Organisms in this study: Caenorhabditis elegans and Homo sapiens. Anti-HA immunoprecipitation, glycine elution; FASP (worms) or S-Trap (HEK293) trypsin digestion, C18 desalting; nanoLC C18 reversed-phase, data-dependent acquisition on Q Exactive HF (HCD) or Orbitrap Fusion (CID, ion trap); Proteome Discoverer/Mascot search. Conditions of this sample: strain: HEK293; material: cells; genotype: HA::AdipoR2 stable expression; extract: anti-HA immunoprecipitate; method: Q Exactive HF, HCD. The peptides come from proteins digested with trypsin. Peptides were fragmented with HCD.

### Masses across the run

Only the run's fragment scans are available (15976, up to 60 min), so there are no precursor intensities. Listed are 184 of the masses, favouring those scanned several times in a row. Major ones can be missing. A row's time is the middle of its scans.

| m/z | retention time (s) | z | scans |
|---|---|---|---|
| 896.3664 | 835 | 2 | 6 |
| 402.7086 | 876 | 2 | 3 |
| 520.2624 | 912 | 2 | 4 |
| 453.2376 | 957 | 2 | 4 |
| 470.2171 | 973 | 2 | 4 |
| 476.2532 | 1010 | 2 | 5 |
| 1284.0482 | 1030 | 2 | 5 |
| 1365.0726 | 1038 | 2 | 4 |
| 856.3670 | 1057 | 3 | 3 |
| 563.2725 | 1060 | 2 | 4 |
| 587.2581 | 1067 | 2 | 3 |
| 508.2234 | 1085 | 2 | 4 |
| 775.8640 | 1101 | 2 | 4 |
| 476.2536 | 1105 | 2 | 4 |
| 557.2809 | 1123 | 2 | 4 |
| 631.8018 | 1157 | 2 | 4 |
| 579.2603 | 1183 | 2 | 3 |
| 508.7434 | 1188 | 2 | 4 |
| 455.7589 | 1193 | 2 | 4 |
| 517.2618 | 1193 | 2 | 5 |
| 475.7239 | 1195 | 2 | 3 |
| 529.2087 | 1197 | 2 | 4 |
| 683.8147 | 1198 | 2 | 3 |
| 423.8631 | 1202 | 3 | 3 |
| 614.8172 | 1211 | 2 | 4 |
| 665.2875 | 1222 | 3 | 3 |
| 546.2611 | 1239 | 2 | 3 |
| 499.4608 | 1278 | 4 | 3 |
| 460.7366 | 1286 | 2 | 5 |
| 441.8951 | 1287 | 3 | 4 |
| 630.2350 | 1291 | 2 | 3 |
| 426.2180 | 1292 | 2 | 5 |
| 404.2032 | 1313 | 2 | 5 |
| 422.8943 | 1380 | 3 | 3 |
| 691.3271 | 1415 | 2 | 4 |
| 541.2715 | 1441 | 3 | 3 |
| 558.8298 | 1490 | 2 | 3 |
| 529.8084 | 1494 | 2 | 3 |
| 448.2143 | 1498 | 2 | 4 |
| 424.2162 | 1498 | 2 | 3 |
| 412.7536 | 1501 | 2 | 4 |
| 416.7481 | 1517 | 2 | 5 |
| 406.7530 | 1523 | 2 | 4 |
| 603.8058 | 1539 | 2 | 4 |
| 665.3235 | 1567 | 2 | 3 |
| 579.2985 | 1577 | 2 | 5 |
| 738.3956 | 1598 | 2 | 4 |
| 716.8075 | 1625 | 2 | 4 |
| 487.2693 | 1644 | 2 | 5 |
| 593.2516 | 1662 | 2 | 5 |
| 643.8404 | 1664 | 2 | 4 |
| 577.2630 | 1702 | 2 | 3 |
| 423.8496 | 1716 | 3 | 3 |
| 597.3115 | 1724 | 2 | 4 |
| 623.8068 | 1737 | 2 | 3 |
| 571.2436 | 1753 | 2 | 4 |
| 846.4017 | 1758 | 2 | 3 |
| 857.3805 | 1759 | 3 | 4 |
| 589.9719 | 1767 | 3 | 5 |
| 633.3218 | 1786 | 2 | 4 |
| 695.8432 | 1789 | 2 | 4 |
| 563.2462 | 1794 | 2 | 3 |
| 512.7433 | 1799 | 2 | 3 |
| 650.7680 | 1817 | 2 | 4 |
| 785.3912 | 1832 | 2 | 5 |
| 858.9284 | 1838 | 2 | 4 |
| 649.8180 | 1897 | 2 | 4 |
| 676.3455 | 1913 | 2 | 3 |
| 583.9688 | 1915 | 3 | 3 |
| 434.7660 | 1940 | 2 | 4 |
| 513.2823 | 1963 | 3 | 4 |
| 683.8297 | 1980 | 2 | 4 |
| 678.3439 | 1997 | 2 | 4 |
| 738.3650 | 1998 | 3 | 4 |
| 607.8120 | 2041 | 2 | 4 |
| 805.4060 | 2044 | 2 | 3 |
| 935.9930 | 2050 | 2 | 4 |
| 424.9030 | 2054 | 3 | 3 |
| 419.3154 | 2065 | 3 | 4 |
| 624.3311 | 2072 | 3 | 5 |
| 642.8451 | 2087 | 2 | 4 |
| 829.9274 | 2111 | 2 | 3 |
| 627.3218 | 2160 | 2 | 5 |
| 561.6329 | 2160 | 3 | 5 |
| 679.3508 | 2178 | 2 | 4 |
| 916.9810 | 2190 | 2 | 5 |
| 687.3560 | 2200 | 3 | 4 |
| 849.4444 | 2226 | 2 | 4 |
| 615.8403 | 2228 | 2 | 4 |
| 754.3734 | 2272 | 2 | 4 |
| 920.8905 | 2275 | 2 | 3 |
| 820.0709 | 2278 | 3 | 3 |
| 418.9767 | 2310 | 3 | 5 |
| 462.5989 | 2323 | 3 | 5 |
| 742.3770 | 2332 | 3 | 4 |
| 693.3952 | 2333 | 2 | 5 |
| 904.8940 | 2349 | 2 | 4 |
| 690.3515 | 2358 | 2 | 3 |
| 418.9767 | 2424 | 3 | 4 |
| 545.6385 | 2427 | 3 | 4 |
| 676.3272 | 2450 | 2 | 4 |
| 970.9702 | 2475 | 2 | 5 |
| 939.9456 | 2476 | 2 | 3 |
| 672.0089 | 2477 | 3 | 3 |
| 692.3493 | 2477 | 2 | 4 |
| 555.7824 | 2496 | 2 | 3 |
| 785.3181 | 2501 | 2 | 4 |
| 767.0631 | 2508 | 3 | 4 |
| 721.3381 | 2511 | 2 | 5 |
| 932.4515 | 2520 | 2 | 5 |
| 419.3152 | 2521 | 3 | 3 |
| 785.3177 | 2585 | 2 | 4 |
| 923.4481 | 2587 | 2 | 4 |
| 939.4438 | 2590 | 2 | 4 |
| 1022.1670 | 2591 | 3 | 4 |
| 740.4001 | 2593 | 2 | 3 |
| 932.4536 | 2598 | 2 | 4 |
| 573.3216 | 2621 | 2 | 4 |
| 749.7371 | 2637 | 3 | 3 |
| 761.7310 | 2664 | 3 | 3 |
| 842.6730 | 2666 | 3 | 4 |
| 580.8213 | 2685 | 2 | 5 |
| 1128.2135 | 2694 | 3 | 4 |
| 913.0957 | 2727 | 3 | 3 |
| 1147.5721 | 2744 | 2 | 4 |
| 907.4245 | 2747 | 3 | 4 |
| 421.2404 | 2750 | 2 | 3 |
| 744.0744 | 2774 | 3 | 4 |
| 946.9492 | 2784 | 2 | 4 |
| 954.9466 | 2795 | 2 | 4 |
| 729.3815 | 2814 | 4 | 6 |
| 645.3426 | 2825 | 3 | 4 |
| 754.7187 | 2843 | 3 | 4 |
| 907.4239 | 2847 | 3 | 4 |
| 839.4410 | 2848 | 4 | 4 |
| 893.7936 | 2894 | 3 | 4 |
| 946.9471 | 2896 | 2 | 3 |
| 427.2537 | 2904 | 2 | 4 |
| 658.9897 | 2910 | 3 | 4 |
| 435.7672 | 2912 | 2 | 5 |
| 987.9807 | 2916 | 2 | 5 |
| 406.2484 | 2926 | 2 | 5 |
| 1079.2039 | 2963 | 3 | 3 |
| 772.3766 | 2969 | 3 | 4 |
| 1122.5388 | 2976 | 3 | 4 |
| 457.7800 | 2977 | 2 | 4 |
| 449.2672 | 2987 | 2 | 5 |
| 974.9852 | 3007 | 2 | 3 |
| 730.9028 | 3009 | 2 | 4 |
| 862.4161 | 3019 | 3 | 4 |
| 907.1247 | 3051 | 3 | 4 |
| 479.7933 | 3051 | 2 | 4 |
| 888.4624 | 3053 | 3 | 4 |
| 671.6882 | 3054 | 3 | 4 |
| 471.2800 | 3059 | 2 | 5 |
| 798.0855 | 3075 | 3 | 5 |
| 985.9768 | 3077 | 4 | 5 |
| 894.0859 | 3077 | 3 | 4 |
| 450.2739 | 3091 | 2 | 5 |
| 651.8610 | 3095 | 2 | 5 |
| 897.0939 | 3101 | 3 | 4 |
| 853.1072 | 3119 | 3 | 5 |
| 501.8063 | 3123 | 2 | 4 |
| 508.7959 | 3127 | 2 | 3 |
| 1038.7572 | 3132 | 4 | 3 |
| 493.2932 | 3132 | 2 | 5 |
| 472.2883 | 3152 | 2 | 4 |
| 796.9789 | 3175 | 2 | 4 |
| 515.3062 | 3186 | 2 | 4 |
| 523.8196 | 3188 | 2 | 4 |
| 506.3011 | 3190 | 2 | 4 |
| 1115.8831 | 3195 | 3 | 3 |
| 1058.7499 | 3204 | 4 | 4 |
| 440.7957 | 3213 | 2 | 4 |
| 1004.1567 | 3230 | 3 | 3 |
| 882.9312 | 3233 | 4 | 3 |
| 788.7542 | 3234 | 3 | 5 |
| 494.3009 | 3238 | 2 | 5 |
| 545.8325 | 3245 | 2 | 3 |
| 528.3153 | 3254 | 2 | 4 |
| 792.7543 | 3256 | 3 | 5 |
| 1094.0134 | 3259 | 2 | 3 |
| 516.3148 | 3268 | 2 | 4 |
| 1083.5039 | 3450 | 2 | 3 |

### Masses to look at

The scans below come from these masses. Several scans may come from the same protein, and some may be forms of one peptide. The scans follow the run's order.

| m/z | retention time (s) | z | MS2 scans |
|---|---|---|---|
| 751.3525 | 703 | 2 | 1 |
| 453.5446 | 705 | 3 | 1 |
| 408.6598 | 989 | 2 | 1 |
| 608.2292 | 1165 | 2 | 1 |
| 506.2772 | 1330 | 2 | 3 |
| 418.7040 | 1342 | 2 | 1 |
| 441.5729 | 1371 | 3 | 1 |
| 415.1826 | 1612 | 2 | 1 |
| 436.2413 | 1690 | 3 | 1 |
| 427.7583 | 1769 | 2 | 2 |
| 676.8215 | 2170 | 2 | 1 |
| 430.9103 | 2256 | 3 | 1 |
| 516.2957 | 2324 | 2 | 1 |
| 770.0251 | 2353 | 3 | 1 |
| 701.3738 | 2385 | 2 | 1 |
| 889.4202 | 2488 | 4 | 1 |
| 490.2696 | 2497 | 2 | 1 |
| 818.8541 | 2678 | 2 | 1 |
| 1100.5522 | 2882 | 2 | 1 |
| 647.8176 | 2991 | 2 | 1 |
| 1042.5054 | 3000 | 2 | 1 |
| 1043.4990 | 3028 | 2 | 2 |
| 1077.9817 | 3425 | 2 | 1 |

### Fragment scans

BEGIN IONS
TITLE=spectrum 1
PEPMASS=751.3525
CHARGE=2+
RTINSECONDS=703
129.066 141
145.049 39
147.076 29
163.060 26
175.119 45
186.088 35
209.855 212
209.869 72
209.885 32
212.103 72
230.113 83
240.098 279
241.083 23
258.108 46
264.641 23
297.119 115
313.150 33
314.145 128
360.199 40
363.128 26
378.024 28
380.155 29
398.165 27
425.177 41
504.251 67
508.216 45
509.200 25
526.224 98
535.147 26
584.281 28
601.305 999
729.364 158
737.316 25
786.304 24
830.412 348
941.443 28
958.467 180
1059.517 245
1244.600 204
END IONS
Assigned peaks:
y1+ +R: 175.119
y3+ +GQ: 360.199
y5+ +GS: 504.251
y6+ +P: 601.305
y7+ +Q: 729.364
y8+ +T: 830.412
y9+ +Q: 958.467
y10+ +T: 1059.517
y12+ +GQ: 1244.600
b2+ +EQ: 258.108
y6-NH3+: 584.281
y9-NH3+: 941.443
b2-H2O+: 240.098
b2-NH3+: 241.083
b3-H2O+: 297.119
b4-H2O+: 425.177
b5-H2O+: 526.224
a2+: 230.113
internal QG: 186.088
internal QGQ: 314.145
Peptide matches:
1. EQGQTQTQPGSGQR | secure

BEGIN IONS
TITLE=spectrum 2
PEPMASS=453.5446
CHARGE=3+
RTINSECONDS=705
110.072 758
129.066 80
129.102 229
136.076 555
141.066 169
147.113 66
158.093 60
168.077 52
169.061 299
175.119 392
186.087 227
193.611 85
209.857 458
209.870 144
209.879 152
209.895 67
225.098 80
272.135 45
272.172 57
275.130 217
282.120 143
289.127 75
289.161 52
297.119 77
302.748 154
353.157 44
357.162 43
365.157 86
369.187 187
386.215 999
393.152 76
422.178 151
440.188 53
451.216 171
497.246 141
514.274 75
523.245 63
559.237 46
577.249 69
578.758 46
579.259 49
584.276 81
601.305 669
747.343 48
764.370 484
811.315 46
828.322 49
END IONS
Assigned peaks:
y1+ +R: 175.119
y2+ +N: 289.161
y3+ +P: 386.215
y3++: 193.611
y4+ +Q: 514.274
y5+ +S: 601.305
y6+ +Y: 764.370
y7++ +H: 451.216
y9++ +GS: 523.245
b2+ +QG: 186.087
y2-NH3+: 272.135
y3-NH3+: 369.187
y4-NH3+: 497.246
y5-NH3+: 584.276
y6-NH3+: 747.343
y10-NH3++: 578.758
b2-H2O+: 168.077
b2-NH3+: 169.061
b3-NH3+: 297.119
b4-H2O+: 353.157
b5-H2O+: 440.188
b6-H2O+: 577.249
b6-H2O++: 289.127
b8-NH3+: 828.322
a2+: 158.093
internal SH: 225.098
internal GSH: 282.120
imm(H): 110.072
imm(Y): 136.076
y10-NH3++ 13C: 579.259
Peptide matches:
1. QGQGSHYSQPNR | secure

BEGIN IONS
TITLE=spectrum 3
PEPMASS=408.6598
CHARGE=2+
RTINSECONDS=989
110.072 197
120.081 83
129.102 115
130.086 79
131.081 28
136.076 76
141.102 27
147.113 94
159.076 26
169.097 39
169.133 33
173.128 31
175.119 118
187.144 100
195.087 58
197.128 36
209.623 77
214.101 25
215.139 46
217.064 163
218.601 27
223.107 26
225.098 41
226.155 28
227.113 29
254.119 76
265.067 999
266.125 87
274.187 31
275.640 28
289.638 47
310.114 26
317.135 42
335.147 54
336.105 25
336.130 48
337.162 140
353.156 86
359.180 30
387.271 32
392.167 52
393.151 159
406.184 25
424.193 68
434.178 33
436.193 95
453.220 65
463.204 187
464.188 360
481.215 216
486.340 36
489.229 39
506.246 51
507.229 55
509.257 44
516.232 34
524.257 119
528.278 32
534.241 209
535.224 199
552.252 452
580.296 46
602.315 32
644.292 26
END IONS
Assigned peaks:
y2+ +PC(mmts): 265.067
y3+ +A: 336.105
b3+ +QSH: 353.156
b5+ +GA: 481.215
b6+ +A: 552.252
b3-H2O+: 335.147
b3-NH3+: 336.130
b4-H2O+: 392.167
b4-NH3+: 393.151
b5-H2O+: 463.204
b5-NH3+: 464.188
b6-H2O+: 534.241
b6-NH3+: 535.224
a5+: 453.220
a6+: 524.257
internal AP-CO: 141.102
internal AP: 169.097
internal HG: 195.087
internal SH: 225.098
internal HGA: 266.125
internal HGAA: 337.162
imm(H): 110.072
Peptide matches:
1. QSHGAAPC(mmts) | outside chance

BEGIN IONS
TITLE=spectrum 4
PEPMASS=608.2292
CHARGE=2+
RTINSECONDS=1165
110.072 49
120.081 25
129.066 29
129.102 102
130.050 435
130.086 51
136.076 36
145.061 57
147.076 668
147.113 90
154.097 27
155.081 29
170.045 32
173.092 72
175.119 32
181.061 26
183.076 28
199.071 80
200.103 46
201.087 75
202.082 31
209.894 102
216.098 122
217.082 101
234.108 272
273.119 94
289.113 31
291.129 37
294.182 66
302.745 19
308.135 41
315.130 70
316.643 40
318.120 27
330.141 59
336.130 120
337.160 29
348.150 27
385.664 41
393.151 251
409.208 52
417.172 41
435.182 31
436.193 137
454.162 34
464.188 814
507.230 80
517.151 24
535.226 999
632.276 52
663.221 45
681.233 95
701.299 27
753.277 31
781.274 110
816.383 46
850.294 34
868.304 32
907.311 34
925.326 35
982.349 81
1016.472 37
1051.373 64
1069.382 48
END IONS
Assigned peaks:
y1+ +Q: 147.076
y2+ +S: 234.108
y3+ +G: 291.129
y4+ +G: 348.150
y5+ +S: 435.182
y7+ +PC(mmts): 681.233
b2+ +(pyro)-QS: 199.071
b3+ +H: 336.130
b4+ +G: 393.151
b5+ +A: 464.188
b6+ +A: 535.226
b7+ +P: 632.276
b7++: 316.643
b8+ +C(mmts): 781.274
b9+ +S: 868.304
b10+ +G: 925.326
b11+ +G: 982.349
b12+ +S: 1069.382
y1-H2O+: 129.066
y1-NH3+: 130.050
y2-H2O+: 216.098
y2-NH3+: 217.082
y3-H2O+: 273.119
y4-H2O+: 330.141
y5-H2O+: 417.172
y7-H2O+: 663.221
b2-H2O+: 181.061
b3-H2O+: 318.120
b9-H2O+: 850.294
b10-H2O+: 907.311
b10-H2O++: 454.162
b12-H2O+: 1051.373
a3+: 308.135
a5+: 436.193
a6+: 507.230
a8+: 753.277
internal SG: 145.061
internal GAA: 200.103
internal SGG: 202.082
internal SGGS: 289.113
internal HGAA: 337.160
imm(H): 110.072
Peptide matches:
1. (pyro)-QSHGAAPC(mmts)SGGSQ | secure

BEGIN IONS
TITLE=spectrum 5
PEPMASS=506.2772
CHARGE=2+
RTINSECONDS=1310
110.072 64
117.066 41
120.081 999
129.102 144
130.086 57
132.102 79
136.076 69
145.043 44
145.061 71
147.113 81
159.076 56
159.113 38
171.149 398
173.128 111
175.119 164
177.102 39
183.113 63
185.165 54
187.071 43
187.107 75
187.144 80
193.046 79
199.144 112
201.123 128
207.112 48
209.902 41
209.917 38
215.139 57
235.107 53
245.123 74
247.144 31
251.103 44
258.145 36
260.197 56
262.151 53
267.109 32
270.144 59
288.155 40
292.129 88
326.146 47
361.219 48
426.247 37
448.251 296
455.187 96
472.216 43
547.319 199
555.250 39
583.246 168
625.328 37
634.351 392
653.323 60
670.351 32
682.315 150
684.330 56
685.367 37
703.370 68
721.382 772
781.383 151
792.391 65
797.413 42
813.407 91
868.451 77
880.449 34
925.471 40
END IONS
Assigned peaks:
y1+ +L: 132.102
y5+: 625.328
y7+ +ST: 813.407
b2+ +VV: 199.144
b6+: 653.323
b7+ +Q: 781.383
b8+ +V: 880.449
a2+: 171.149
imm(H): 110.072
Peptide matches:
1. VVSTHEQVL | uncertain

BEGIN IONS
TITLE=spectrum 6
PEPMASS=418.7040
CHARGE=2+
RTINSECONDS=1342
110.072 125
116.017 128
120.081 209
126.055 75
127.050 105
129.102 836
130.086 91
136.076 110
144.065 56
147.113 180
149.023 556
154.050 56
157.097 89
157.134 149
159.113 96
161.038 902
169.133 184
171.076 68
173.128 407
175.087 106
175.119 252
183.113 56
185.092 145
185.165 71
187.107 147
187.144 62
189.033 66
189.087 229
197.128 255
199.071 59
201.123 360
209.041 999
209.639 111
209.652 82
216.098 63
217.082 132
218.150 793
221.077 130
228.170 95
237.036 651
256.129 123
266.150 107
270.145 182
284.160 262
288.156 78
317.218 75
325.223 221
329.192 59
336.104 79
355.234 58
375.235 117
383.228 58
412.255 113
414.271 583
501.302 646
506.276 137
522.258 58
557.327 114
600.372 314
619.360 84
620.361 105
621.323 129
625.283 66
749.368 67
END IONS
Assigned peaks:
y2+ +KA: 218.150
y3+ +V: 317.218
y4+ +P: 414.271
y5+ +S: 501.302
y6+ +V: 600.372
y7+ +C(mmts): 749.368
b2+ +SC(mmts): 237.036
b3+ +V: 336.104
y2-NH3+: 201.123
a2+: 209.041
internal VSP-H2O: 266.150
internal VSP: 284.160
internal PVK: 325.223
internal VSPV: 383.228
internal SPVK: 412.255
Peptide matches:
1. SC(mmts)VSPVKA | secure

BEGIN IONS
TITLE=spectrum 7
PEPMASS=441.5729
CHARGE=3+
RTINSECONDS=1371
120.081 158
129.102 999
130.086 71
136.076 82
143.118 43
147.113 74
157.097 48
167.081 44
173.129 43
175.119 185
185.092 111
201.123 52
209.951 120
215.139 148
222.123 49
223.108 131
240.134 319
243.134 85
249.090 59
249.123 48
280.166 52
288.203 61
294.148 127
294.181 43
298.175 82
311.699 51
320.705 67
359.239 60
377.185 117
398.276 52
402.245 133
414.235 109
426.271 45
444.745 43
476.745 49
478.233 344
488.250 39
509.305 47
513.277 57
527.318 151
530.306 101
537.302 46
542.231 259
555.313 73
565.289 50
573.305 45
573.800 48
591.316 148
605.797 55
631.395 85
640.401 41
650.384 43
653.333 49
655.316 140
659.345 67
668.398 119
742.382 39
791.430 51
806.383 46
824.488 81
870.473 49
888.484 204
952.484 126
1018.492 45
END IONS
Assigned peaks:
y1+ +K: 147.113
y2+ +M(ox): 294.148
y4+ +TM(ox): 542.231
y5+ +L: 655.316
y8+ +PSL: 952.484
y8++: 476.745
b2+ +IE: 243.134
b5+ +KPS: 555.313
b6+ +L: 668.398
y1-H2O+: 129.102
y1-NH3+: 130.086
y3-CH4SO+: 377.185
y4-CH4SO+: 478.233
y5-CH4SO+: 591.316
y7-CH4SO+: 791.430
y8-CH4SO+: 888.484
y8-CH4SO++: 444.745
b5-H2O+: 537.302
b6-H2O+: 650.384
a2+: 215.139
a5+: 527.318
a6+: 640.401
internal PSL-H2O: 280.166
internal PSL: 298.175
internal KPSL: 426.271
Peptide matches:
1. IEKPSLLTM(ox)M(ox)K | secure
Apparently also in the isolation window: IKFEM(ox)EQNLR, charge 3, m/z 441.90; its peaks: y1+ 175.119, y2+ 288.203, y3+ 402.245, y4+ 530.306, y5+ 659.345, y6+ 806.383

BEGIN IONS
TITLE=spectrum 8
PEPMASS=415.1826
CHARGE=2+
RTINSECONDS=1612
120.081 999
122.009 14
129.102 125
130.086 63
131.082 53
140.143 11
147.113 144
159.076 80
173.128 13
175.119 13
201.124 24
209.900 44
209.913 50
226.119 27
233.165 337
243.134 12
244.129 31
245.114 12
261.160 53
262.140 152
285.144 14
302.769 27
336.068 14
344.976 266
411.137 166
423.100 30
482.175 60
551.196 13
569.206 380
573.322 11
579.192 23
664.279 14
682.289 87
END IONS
Assigned peaks:
y1+ +K: 147.113
y2+ +D: 262.140
y3+ +C(mmts): 411.137
y4+ +A: 482.175
y5+ +S: 569.206
y6+ +L: 682.289
b2+ +FL: 261.160
y1-H2O+: 129.102
y1-NH3+: 130.086
y2-H2O+: 244.129
y2-NH3+: 245.114
y5-H2O+: 551.196
y6-H2O+: 664.279
a2+: 233.165
internal SA-CO: 131.082
internal SA: 159.076
internal LS-CO: 173.128
internal LS: 201.124
internal AC(mmts)D: 336.068
internal SAC(mmts)D: 423.100
imm(F): 120.081
Peptide matches:
1. FLSAC(mmts)DK | secure

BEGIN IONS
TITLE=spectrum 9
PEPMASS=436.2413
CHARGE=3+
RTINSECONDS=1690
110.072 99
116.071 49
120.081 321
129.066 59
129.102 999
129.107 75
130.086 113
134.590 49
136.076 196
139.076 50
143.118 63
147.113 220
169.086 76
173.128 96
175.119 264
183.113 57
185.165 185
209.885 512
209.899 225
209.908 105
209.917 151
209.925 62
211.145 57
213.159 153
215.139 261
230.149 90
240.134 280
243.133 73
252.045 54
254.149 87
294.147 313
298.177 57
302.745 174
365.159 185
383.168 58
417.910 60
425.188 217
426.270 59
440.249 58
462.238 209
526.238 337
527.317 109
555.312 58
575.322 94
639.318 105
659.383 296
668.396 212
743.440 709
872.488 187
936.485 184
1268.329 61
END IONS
Against scan 7, the neutral mass is about 15.99 Da lighter. Recurring here: that scan's b2+, b5+, b6+, y1+ and y2+. Shifted by that mass: that scan's y4+ to 526.238, y5+ to 639.318, y8+ to 936.485.
Assigned peaks:
y1+ +K: 147.113
y2+ +M(ox): 294.147
y3+ +M: 425.188
y4+ +T: 526.238
y5+ +L: 639.318
y8+ +PSL: 936.485
b2+ +IE: 243.133
b5+ +KPS: 555.312
b6+ +L: 668.396
y1-H2O+: 129.102
y1-NH3+: 130.086
y2-CH4SO+: 230.149
y4-CH4SO+: 462.238
y5-CH4SO+: 575.322
y8-CH4SO+: 872.488
a2+: 215.139
a5+: 527.317
internal PSL: 298.177
internal KPSL: 426.270
Peptide matches:
1. IEKPSLLTMM(ox)K | probable

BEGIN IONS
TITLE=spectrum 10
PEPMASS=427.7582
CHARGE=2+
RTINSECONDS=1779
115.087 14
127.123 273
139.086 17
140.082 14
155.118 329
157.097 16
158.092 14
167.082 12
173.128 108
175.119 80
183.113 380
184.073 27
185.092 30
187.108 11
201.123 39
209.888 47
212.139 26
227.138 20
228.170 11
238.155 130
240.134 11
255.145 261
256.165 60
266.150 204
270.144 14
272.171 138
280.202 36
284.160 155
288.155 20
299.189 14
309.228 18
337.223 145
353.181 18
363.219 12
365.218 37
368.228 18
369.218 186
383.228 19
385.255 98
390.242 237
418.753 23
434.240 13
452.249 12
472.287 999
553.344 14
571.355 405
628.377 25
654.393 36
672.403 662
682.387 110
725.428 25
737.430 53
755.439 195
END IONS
Assigned peaks:
y1+ +R: 175.119
y2+ +P: 272.171
y3+ +L: 385.255
y4+ +S: 472.287
y5+ +V: 571.355
b2+ +SP: 185.092
b3+ +V: 284.160
b4+ +V: 383.228
y1-NH3+: 158.092
y2-NH3+: 255.145
y3-NH3+: 368.228
y5-H2O+: 553.344
b2-H2O+: 167.082
b3-H2O+: 266.150
b4-H2O+: 365.218
b5-H2O+: 452.249
a2+: 157.097
a3+: 256.165
p-H2O++: 418.753
internal SL-CO: 173.128
internal SL-H2O: 183.113
internal VS: 187.108
internal SL: 201.123
Peptide matches:
1. SPVVSLPR | uncertain
2. SPVVLSPR | outside chance
These differ by one swap of neighbours.

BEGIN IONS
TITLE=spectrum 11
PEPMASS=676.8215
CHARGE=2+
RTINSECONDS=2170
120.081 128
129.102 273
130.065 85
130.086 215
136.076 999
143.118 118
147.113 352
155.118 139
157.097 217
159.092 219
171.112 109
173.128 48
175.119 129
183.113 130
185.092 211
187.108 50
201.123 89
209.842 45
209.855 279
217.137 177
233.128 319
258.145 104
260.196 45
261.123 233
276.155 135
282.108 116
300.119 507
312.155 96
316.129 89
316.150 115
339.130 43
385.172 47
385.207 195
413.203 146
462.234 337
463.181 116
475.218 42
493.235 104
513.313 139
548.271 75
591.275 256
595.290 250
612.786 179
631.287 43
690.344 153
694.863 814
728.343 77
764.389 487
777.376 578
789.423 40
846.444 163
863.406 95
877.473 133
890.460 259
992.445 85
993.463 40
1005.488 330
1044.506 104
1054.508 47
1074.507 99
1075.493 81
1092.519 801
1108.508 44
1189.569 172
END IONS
Assigned peaks:
y1+ +K: 147.113
y2+ +E: 276.155
y3+ +W: 462.234
y4+ +E: 591.275
y5+ +V: 690.344
y6+ +S: 777.376
y7+ +I: 890.460
y8+ +D: 1005.488
y9+ +S: 1092.519
y10+ +P: 1189.569
y10++: 595.290
b2+ +YP: 261.123
b4+ +SD: 463.181
y1-H2O+: 129.102
y1-NH3+: 130.086
y2-H2O+: 258.145
y9-H2O+: 1074.507
y9-NH3+: 1075.493
a2+: 233.128
internal PS-CO: 157.097
internal IS-CO: 173.128
internal IS-H2O: 183.113
internal PS: 185.092
internal SV: 187.108
internal IS: 201.123
internal PSD-H2O: 282.108
internal PSD: 300.119
internal EW: 316.129
internal SDI: 316.150
internal PSDI: 413.203
imm(Y): 136.076
imm(W): 159.092
Peptide matches:
1. YPSDISVEWEK | secure

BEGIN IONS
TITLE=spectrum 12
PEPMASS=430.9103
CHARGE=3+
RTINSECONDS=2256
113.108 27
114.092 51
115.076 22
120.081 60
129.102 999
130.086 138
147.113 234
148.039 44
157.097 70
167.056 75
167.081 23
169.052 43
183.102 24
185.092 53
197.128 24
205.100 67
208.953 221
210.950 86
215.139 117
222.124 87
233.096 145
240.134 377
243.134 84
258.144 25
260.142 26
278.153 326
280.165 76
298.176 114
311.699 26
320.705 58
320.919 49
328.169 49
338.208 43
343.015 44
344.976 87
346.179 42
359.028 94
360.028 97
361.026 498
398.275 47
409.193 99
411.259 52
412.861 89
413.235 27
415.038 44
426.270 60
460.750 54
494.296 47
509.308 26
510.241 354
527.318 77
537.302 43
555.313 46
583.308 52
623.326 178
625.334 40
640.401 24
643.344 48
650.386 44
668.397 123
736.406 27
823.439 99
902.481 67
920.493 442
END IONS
Relative to scan 9, this peptide measures about 15.99 Da lighter. Shared peaks include scan 9's b2+, b5+, b6+ and y1+. Shifted by that mass: that scan's y2+ to 278.153, y3+ to 409.193, y4+ to 510.241, y5+ to 623.326, y8+ to 920.493.
Assigned peaks:
y1+ +K: 147.113
y2+ +M: 278.153
y3+ +M: 409.193
y3++: 205.100
y4+ +T: 510.241
y5+ +L: 623.326
y6+ +L: 736.406
y7+ +S: 823.439
y8+ +P: 920.493
y8++: 460.750
b2+ +IE: 243.134
b5+ +KPS: 555.313
b6+ +L: 668.397
y1-H2O+: 129.102
y1-NH3+: 130.086
y2-H2O+: 260.142
y8-H2O+: 902.481
b5-H2O+: 537.302
b6-H2O+: 650.386
a2+: 215.139
a5+: 527.318
a6+: 640.401
internal PSL-H2O: 280.165
internal PSL: 298.176
internal LTM-H2O: 328.169
internal LTM: 346.179
internal PSLL: 411.259
internal KPSL: 426.270
internal PSLLTM: 643.344
Peptide matches:
1. IEKPSLLTMMK | secure

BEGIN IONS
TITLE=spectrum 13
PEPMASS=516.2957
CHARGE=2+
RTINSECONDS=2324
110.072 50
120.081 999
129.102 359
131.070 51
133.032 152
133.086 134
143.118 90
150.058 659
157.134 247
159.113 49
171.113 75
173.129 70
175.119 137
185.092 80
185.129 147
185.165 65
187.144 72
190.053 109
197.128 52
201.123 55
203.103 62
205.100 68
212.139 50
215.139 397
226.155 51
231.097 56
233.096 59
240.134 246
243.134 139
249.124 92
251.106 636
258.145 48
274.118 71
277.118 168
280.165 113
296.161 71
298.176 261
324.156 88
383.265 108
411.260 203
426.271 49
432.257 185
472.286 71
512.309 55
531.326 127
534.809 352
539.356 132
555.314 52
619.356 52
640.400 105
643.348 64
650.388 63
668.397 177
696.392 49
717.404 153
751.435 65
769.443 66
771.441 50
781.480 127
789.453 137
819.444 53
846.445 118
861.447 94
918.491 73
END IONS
Against scan 12, the neutral mass is about 259.13 Da lighter. Shared peaks include that scan's b2+, b5+ and b6+. Shifted by that mass: that scan's y3+ to 150.058 (y1+ here), y4+ to 251.106 (y2+ here).
Assigned peaks:
y1+ +M: 150.058
y2+ +T: 251.106
y7+: 789.453
y8+ +E: 918.491
b2+ +IE: 243.134
b5+ +KPS: 555.314
b6+ +L: 668.397
b7+ +L: 781.480
y2-H2O+: 233.096
y6-H2O+: 643.348
y7-H2O+: 771.441
b6-H2O+: 650.388
a2+: 215.139
a6+: 640.400
internal PSL-H2O: 280.165
internal PSL: 298.176
internal PSLL: 411.260
internal KPSL: 426.271
internal PSLLT: 512.309
Peptide matches:
1. IEKPSLLTM | secure

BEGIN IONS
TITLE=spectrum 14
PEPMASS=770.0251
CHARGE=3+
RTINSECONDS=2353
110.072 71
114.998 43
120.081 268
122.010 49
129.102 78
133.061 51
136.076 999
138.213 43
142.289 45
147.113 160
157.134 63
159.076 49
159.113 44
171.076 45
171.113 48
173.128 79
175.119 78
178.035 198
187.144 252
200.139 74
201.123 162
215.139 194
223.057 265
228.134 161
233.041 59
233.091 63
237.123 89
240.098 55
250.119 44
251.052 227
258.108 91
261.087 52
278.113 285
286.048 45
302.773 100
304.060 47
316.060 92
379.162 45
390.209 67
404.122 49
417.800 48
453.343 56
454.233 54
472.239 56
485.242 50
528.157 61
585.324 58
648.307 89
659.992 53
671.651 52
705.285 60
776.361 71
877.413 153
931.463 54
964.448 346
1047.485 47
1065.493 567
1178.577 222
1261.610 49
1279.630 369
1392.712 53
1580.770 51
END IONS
Assigned peaks:
y1+ +K: 147.113
y4+ +NSH: 485.242
y5+ +Y: 648.307
y6+ +Q: 776.361
y7+ +T: 877.413
y8+ +S: 964.448
y9+ +T: 1065.493
y10+ +L: 1178.577
y11+ +T: 1279.630
y12+ +L: 1392.712
y14+ +ST: 1580.770
b2+ +C(mmts)T: 251.052
b4+ +YN: 528.157
y1-H2O+: 129.102
y9-H2O+: 1047.485
y11-H2O+: 1261.610
b2-H2O+: 233.041
a1+: 122.010
a2+: 223.057
internal LS-CO: 173.128
internal TL-CO: 187.144
internal NL-CO: 200.139
internal LS: 201.123
internal TL: 215.139
internal NL: 228.134
internal YN-CO: 250.119
internal YN: 278.113
internal TYN: 379.162
imm(H): 110.072
imm(Y): 136.076
Peptide matches:
1. C(mmts)TYNLSSTLTLTSTQYNSHK | secure

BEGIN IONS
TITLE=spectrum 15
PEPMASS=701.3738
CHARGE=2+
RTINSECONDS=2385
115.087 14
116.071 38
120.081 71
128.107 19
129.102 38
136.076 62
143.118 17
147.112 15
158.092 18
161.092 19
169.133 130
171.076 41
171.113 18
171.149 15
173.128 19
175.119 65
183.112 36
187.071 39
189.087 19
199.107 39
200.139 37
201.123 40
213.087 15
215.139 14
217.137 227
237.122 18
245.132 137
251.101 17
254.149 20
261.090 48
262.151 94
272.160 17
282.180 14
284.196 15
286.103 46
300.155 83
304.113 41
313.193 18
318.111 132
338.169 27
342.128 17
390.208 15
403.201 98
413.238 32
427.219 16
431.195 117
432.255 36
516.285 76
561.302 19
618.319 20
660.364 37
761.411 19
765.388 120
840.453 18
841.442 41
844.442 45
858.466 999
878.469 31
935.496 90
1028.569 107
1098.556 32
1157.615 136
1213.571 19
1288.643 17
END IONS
Assigned peaks:
y1+ +R: 175.119
y4+ +LSG: 432.255
y5+ +E: 561.302
y6+ +V: 660.364
y7+ +T: 761.411
y8+ +P: 858.466
y10+ +GI: 1028.569
y11+ +E: 1157.615
y12+ +M: 1288.643
b2+ +IM: 245.132
b4+ +EG: 431.195
b8+: 841.442
y1-NH3+: 158.092
y8-H2O+: 840.453
a2+: 217.137
a4+: 403.201
internal GI-CO: 143.118
internal GI: 171.113
internal TV-CO: 173.128
internal TV-H2O: 183.112
internal EG: 187.071
internal PT: 199.107
internal TV: 201.123
internal ME: 261.090
internal EGI: 300.155
internal MEG: 318.111
internal PTVE: 427.219
Peptide matches:
1. IMEGIPTVELSGR | secure

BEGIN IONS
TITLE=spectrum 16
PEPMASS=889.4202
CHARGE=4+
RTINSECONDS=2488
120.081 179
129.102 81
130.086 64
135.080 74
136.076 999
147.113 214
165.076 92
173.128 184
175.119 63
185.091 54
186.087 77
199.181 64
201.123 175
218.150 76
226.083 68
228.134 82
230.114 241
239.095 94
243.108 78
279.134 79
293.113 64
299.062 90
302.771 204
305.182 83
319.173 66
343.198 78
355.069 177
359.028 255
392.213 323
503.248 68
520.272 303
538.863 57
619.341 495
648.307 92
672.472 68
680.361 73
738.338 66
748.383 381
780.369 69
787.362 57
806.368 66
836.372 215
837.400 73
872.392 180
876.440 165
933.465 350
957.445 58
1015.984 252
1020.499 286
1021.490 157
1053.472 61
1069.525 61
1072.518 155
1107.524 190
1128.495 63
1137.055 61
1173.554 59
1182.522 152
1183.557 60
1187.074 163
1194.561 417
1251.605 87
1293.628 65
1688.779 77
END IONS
Assigned peaks:
y1+ +K: 147.113
y2+ +A: 218.150
y3+ +S: 305.182
y4+ +S: 392.213
y5+ +Q: 520.272
y6+ +V: 619.341
y7+ +E: 748.383
y8+ +Q: 876.440
y9+ +G: 933.465
y10+ +S: 1020.499
y11+ +S: 1107.524
y12+ +S: 1194.561
y13+ +V: 1293.628
y15++ +HE: 780.369
y16+ +E: 1688.779
y19++ +TQI: 1015.984
y20++ +I: 1072.518
y22++ +TQ: 1187.074
y23++ +E: 1251.605
b4+: 648.307
b7+ +NQY: 1053.472
b8+ +E: 1182.522
y1-H2O+: 129.102
y1-NH3+: 130.086
y2-NH3+: 201.123
y5-NH3+: 503.248
y16-NH3++: 836.372
b6-H2O+: 872.392
internal GQ: 186.087
internal VQ: 228.134
internal TQ: 230.114
internal NQ: 243.108
internal YE: 293.113
internal TQI: 343.198
imm(Y): 136.076
Peptide matches:
1. K(hex)DIENQYETQITQIEHEVSSSGQEVQSSAK | probable

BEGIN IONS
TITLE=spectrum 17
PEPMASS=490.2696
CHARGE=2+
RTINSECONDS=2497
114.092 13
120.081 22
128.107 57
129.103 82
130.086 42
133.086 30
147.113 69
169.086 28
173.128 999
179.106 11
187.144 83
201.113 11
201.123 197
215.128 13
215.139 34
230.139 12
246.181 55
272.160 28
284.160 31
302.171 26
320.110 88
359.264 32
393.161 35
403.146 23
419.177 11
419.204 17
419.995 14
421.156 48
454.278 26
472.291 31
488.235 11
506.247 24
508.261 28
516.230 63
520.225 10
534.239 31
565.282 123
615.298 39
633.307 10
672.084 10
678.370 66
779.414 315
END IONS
Assigned peaks:
y1+ +K: 147.113
y2+ +V: 246.181
y3+ +L: 359.264
y4+ +C(mmts): 508.261
y5+ +G: 565.282
y6+ +L: 678.370
y7+ +T: 779.414
b2+ +TV: 201.123
b3+ +T: 302.171
y1-H2O+: 129.103
y1-NH3+: 130.086
b3-H2O+: 284.160
a2+: 173.128
internal TL-CO: 187.144
internal TL: 215.139
internal TLG: 272.160
internal LGC(mmts): 320.110
internal GC(mmts)LV: 419.177
internal TLGC(mmts): 421.156
Peptide matches:
1. TVTLGC(mmts)LVK | secure

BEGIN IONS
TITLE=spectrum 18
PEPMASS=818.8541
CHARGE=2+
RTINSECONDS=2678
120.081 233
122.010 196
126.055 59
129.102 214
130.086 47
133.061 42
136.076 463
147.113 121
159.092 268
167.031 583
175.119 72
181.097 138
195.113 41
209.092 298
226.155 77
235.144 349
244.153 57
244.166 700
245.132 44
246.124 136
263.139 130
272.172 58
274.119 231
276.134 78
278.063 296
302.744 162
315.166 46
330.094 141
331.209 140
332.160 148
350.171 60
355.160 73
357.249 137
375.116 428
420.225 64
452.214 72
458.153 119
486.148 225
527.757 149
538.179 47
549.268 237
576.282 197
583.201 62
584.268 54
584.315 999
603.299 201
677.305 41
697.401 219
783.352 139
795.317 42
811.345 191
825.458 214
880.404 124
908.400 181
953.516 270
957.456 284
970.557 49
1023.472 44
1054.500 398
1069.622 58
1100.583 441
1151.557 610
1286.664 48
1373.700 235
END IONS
Assigned peaks:
y1+ +K: 147.113
y2+ +P: 244.166
y3+ +I: 357.249
y5+ +PC(mmts): 603.299
y8+ +PQE: 957.456
y9+ +P: 1054.500
y9++: 527.757
y10+ +P: 1151.557
y10++: 576.282
b2+ +(pyro)-QP: 209.092
b4+ +C(mmts)Q: 486.148
b5+ +P: 583.201
y1-H2O+: 129.102
y1-NH3+: 130.086
y2-H2O+: 226.155
a2+: 181.097
a3+: 330.094
a4+: 458.153
internal PQE: 355.160
internal PC(mmts)Q: 375.116
internal QPPP: 420.225
internal PPQE: 452.214
internal PPPQE: 549.268
Peptide matches:
1. (pyro)-QPC(mmts)QPPPQEPC(mmts)IPK | secure

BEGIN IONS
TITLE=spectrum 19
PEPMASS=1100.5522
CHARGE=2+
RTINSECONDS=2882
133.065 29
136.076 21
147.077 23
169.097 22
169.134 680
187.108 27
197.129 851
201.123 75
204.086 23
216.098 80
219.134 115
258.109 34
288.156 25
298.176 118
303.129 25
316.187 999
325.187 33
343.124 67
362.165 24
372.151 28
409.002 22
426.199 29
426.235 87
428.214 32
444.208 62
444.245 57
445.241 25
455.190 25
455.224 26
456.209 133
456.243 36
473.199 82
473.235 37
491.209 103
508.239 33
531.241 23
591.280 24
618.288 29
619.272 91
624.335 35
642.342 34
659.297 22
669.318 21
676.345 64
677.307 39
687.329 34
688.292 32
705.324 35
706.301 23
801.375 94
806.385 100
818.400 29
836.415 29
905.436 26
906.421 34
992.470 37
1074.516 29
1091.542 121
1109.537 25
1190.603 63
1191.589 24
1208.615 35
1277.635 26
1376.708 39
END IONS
Assigned peaks:
y2+ +VT: 219.134
y3+ +P: 316.187
y4+ +Q: 444.245
y8+: 806.385
y11+ +VSV: 1091.542
y13+ +SV: 1277.635
b2+ +QS: 216.098
b3+ +S: 303.129
b5+ +GL: 473.235
b8+ +YSL: 836.415
b11+ +SSV: 1109.537
b12+ +V: 1208.615
y2-H2O+: 201.123
y3-H2O+: 298.176
y4-H2O+: 426.235
y7-H2O+: 687.329
y11-NH3+: 1074.516
b4-NH3+: 343.124
b5-H2O+: 455.224
b5-NH3+: 456.209
b6-H2O+: 618.288
b6-NH3+: 619.272
b7-H2O+: 705.324
b7-NH3+: 706.301
b8-H2O+: 818.400
b9-H2O+: 905.436
b9-NH3+: 906.421
b12-NH3+: 1191.589
b14-H2O+: 1376.708
a5+: 445.241
internal SV-H2O: 169.097
internal PV-CO: 169.134
internal SV: 187.108
internal PV: 197.129
internal SLS: 288.156
internal QPV: 325.187
imm(Y): 136.076
Peptide matches:
1. QSSGLYSLSSVVSVTSSSQPVT | secure

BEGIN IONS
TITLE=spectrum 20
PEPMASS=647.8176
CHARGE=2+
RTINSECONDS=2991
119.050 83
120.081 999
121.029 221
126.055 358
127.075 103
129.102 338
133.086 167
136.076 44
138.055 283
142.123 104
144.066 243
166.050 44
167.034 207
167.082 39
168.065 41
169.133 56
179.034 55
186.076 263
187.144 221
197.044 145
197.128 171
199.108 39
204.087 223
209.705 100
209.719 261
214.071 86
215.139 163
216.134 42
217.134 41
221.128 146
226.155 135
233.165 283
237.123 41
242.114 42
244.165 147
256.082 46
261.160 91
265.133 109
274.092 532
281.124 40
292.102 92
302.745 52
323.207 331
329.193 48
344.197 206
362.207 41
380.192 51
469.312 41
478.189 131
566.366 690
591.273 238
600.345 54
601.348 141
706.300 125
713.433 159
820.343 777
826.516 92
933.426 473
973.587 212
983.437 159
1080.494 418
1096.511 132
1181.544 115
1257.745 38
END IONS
Assigned peaks:
y3+ +GPR: 329.193
y4+ +C(mmts): 478.189
y5+ +L: 591.273
y6+ +D: 706.300
y7+ +N: 820.343
y8+ +I: 933.426
y9+ +F: 1080.494
y10+ +T: 1181.544
b2+ +LT: 215.139
b3+ +F: 362.207
b2-H2O+: 197.128
b3-H2O+: 344.197
a2+: 187.144
imm(F): 120.081
Peptide matches:
1. LTFINDLC(mmts)GPR | secure

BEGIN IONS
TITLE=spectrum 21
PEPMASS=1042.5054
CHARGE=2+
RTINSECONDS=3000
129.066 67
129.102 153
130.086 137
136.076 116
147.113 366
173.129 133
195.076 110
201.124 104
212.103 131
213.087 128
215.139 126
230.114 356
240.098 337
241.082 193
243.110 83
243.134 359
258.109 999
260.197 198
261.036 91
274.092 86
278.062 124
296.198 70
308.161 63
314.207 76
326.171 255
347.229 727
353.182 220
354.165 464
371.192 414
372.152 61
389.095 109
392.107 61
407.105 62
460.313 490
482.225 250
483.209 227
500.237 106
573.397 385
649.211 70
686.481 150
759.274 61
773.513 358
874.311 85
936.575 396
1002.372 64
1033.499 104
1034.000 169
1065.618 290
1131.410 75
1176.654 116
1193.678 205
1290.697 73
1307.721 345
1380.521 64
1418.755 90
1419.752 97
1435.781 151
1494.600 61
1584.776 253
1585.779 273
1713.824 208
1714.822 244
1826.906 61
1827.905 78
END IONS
Assigned peaks:
y1+ +K: 147.113
y2+ +I: 260.197
y3+ +S: 347.229
y4+ +L: 460.313
y5+ +L: 573.397
y6+ +L: 686.481
y7+ +S: 773.513
y8+ +Y: 936.575
y9+ +E: 1065.618
y10+ +Q: 1193.678
y11+ +N: 1307.721
y12+ +Q: 1435.781
y13+ +C(mmts): 1584.776
y14+ +E: 1713.824
y15+ +I: 1826.906
b2+ +QE: 258.109
b3+ +I: 371.192
b4+ +E: 500.237
y1-H2O+: 129.102
y1-NH3+: 130.086
y10-NH3+: 1176.654
y11-NH3+: 1290.697
y12-NH3+: 1418.755
b2-H2O+: 240.098
b2-NH3+: 241.082
b3-H2O+: 353.182
b3-NH3+: 354.165
b4-H2O+: 482.225
b4-NH3+: 483.209
b6-H2O+: 759.274
b7-NH3+: 874.311
b8-NH3+: 1002.372
b9-NH3+: 1131.410
b11-H2O+: 1380.521
b12-NH3+: 1494.600
a2+: 230.114
p-H2O++: 1033.499
p-NH3++: 1034.000
internal SL-CO: 173.129
internal SL: 201.124
internal EI-CO: 215.139
internal QN: 243.110
internal EI: 243.134
internal C(mmts)Q: 278.062
internal SLL-H2O: 296.198
internal SLL: 314.207
internal NQE: 372.152
internal EC(mmts)Q-H2O: 389.095
internal C(mmts)QN: 392.107
internal EC(mmts)Q: 407.105
imm(Y): 136.076
y12-NH3+ 13C: 1419.752
y13+ 13C: 1585.779
y14+ 13C: 1714.822
y15+ 13C: 1827.905
Peptide matches:
1. QEIEC(mmts)QNQEYSLLLSIK | secure

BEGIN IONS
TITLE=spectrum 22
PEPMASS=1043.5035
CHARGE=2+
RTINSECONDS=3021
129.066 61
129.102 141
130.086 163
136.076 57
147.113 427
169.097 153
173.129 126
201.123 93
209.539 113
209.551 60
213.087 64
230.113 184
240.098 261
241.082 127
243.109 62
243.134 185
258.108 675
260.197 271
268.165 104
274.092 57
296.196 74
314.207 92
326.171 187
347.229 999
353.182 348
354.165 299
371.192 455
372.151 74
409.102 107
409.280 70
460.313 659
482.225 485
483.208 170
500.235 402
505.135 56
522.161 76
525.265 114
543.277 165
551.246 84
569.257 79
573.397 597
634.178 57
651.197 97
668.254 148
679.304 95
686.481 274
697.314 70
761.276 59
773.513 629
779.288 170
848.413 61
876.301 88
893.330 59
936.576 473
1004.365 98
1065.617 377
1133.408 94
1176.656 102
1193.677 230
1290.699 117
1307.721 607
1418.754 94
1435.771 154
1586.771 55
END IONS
Against scan 21, this peptide measures about 2.00 Da heavier. Shared peaks include that scan's y5+, y6+, y7+, y8+, y9+, y10+, y11+ and y12+. Shifted by that mass: that scan's y13+ to 1586.771.
Assigned peaks:
y1+ +K: 147.113
y2+ +I: 260.197
y3+ +S: 347.229
y4+ +L: 460.313
y5+ +L: 573.397
y6+ +L: 686.481
y7+ +S: 773.513
y8+ +Y: 936.576
y9+ +E: 1065.617
y10+ +Q: 1193.677
y11+ +N: 1307.721
y12+ +Q: 1435.771
y13+ +C(triox): 1586.771
b2+ +QE: 258.108
b3+ +I: 371.192
b4+ +E: 500.235
b6+ +C(triox)Q: 779.288
b7+ +N: 893.330
y1-H2O+: 129.102
y1-NH3+: 130.086
y10-NH3+: 1176.656
y11-NH3+: 1290.699
y12-NH3+: 1418.754
b2-H2O+: 240.098
b2-NH3+: 241.082
b3-H2O+: 353.182
b3-NH3+: 354.165
b4-H2O+: 482.225
b4-NH3+: 483.208
b6-H2O+: 761.276
b7-NH3+: 876.301
b8-NH3+: 1004.365
b9-NH3+: 1133.408
a2+: 230.113
internal SL-CO: 173.129
internal SL: 201.123
internal QN: 243.109
internal EI: 243.134
internal SLL-H2O: 296.196
internal SLL: 314.207
internal NQE: 372.151
internal EC(triox)Q: 409.102
internal C(triox)QNQ: 522.161
imm(Y): 136.076
Peptide matches:
1. QEIEC(triox)QNQEYSLLLSIK | probable

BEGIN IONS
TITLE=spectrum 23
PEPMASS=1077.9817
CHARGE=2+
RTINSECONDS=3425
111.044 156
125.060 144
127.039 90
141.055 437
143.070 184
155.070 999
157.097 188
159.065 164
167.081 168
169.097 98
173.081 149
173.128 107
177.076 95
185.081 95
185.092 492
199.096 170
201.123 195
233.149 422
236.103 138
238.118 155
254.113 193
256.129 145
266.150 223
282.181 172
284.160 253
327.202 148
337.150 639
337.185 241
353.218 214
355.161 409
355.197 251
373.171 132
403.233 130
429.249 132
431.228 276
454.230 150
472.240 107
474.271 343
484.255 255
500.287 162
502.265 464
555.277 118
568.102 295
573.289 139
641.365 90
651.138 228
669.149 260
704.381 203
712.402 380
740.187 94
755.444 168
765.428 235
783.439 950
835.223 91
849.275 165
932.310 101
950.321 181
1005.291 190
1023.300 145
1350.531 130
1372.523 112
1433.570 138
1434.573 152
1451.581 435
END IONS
Assigned peaks:
y2+ +TL: 233.149
y7+: 704.381
y13+: 1372.523
b2+ +AP: 169.097
b3+ +S: 256.129
b4+ +V: 355.197
b5+ +F: 502.265
b7+ +PL: 712.402
b8+ +A: 783.439
b13+: 1350.531
b14+ +T: 1451.581
b3-H2O+: 238.118
b4-H2O+: 337.185
b5-H2O+: 484.255
b8-H2O+: 765.428
b14-H2O+: 1433.570
a4+: 327.202
a5+: 474.271
a8+: 755.444
internal PSV-H2O: 266.150
internal PLA: 282.181
internal PSV: 284.160
internal TPSS: 373.171
internal FPLA: 429.249
internal PSVF: 431.228
internal PSSTV: 472.240
internal PC(mmts)C(mmts)GD: 568.102
internal PSSTVT: 573.289
internal PSVFPL: 641.365
internal PC(mmts)C(mmts)GDT: 669.149
b14-H2O+ 13C: 1434.573
Peptide matches:
1. APSVFPLAPC(mmts)C(mmts)GDTPSSTVTL | probable

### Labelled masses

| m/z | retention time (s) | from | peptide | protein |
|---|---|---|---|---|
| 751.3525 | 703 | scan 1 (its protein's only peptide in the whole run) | EQGQTQTQPGSGQR | CRNN (rests on one peptide) |
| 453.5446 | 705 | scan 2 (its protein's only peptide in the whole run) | QGQGSHYSQPNR | RPTN (rests on one peptide) |
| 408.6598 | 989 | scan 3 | QSHGAAPC(mmts) (only a guess) | S100A7 (or a close relative), if the peptide is right |
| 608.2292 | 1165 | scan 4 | (pyro)-QSHGAAPC(mmts)SGGSQ | S100A7 (or a close relative) |
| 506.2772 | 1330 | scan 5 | VVSTHEQVL (uncertain) | KRT14 (or a close relative), a contaminant, if the peptide is right |
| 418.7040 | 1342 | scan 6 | SC(mmts)VSPVKA | SLPI |
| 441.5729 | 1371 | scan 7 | IEKPSLLTM(ox)M(ox)K | S100A7 (or a close relative) |
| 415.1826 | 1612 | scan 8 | FLSAC(mmts)DK | S100A7 (or a close relative) |
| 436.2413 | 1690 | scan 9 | IEKPSLLTMM(ox)K | S100A7 (or a close relative) |
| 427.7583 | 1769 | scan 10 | SPVVSLPR (uncertain) | - |
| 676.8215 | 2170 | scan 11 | YPSDISVEWEK | - |
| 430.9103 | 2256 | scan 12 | IEKPSLLTMMK | S100A7 (or a close relative) |
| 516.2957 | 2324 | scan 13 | IEKPSLLTM | S100A7 (or a close relative) |
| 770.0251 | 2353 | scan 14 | C(mmts)TYNLSSTLTLTSTQYNSHK | - |
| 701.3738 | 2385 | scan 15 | IMEGIPTVELSGR | ALOX12B |
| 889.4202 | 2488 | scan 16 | K(hex)DIENQYETQITQIEHEVSSSGQEVQSSAK | KRT9 (or a close relative), a contaminant |
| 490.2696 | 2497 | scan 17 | TVTLGC(mmts)LVK | - |
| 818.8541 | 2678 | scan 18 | (pyro)-QPC(mmts)QPPPQEPC(mmts)IPK | SPRR1A (or a close relative) |
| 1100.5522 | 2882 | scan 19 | QSSGLYSLSSVVSVTSSSQPVT | - |
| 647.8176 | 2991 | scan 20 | LTFINDLC(mmts)GPR | ECM1 |
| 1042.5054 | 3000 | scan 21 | QEIEC(mmts)QNQEYSLLLSIK | KRT9 (or a close relative), a contaminant |
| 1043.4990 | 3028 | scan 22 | QEIEC(triox)QNQEYSLLLSIK | KRT9 (or a close relative), a contaminant |
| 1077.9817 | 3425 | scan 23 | APSVFPLAPC(mmts)C(mmts)GDTPSSTVTL | - |

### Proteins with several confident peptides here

- Scans 4, 7, 8, 9, 12 and 13: 4 peptides of Protein S100-A7 (S100A7, P31151). These scans cover residues 27-37, 43-49 and 89-101 of its 101 residues. Each could also come from a close relative. Scan 3 may belong here too.
- Scans 16, 21 and 22: 2 peptides of Keratin, type I cytoskeletal 9 (KRT9, P35527), a common contaminant. These scans cover residues 339-368 and 428-444 of its 623 residues.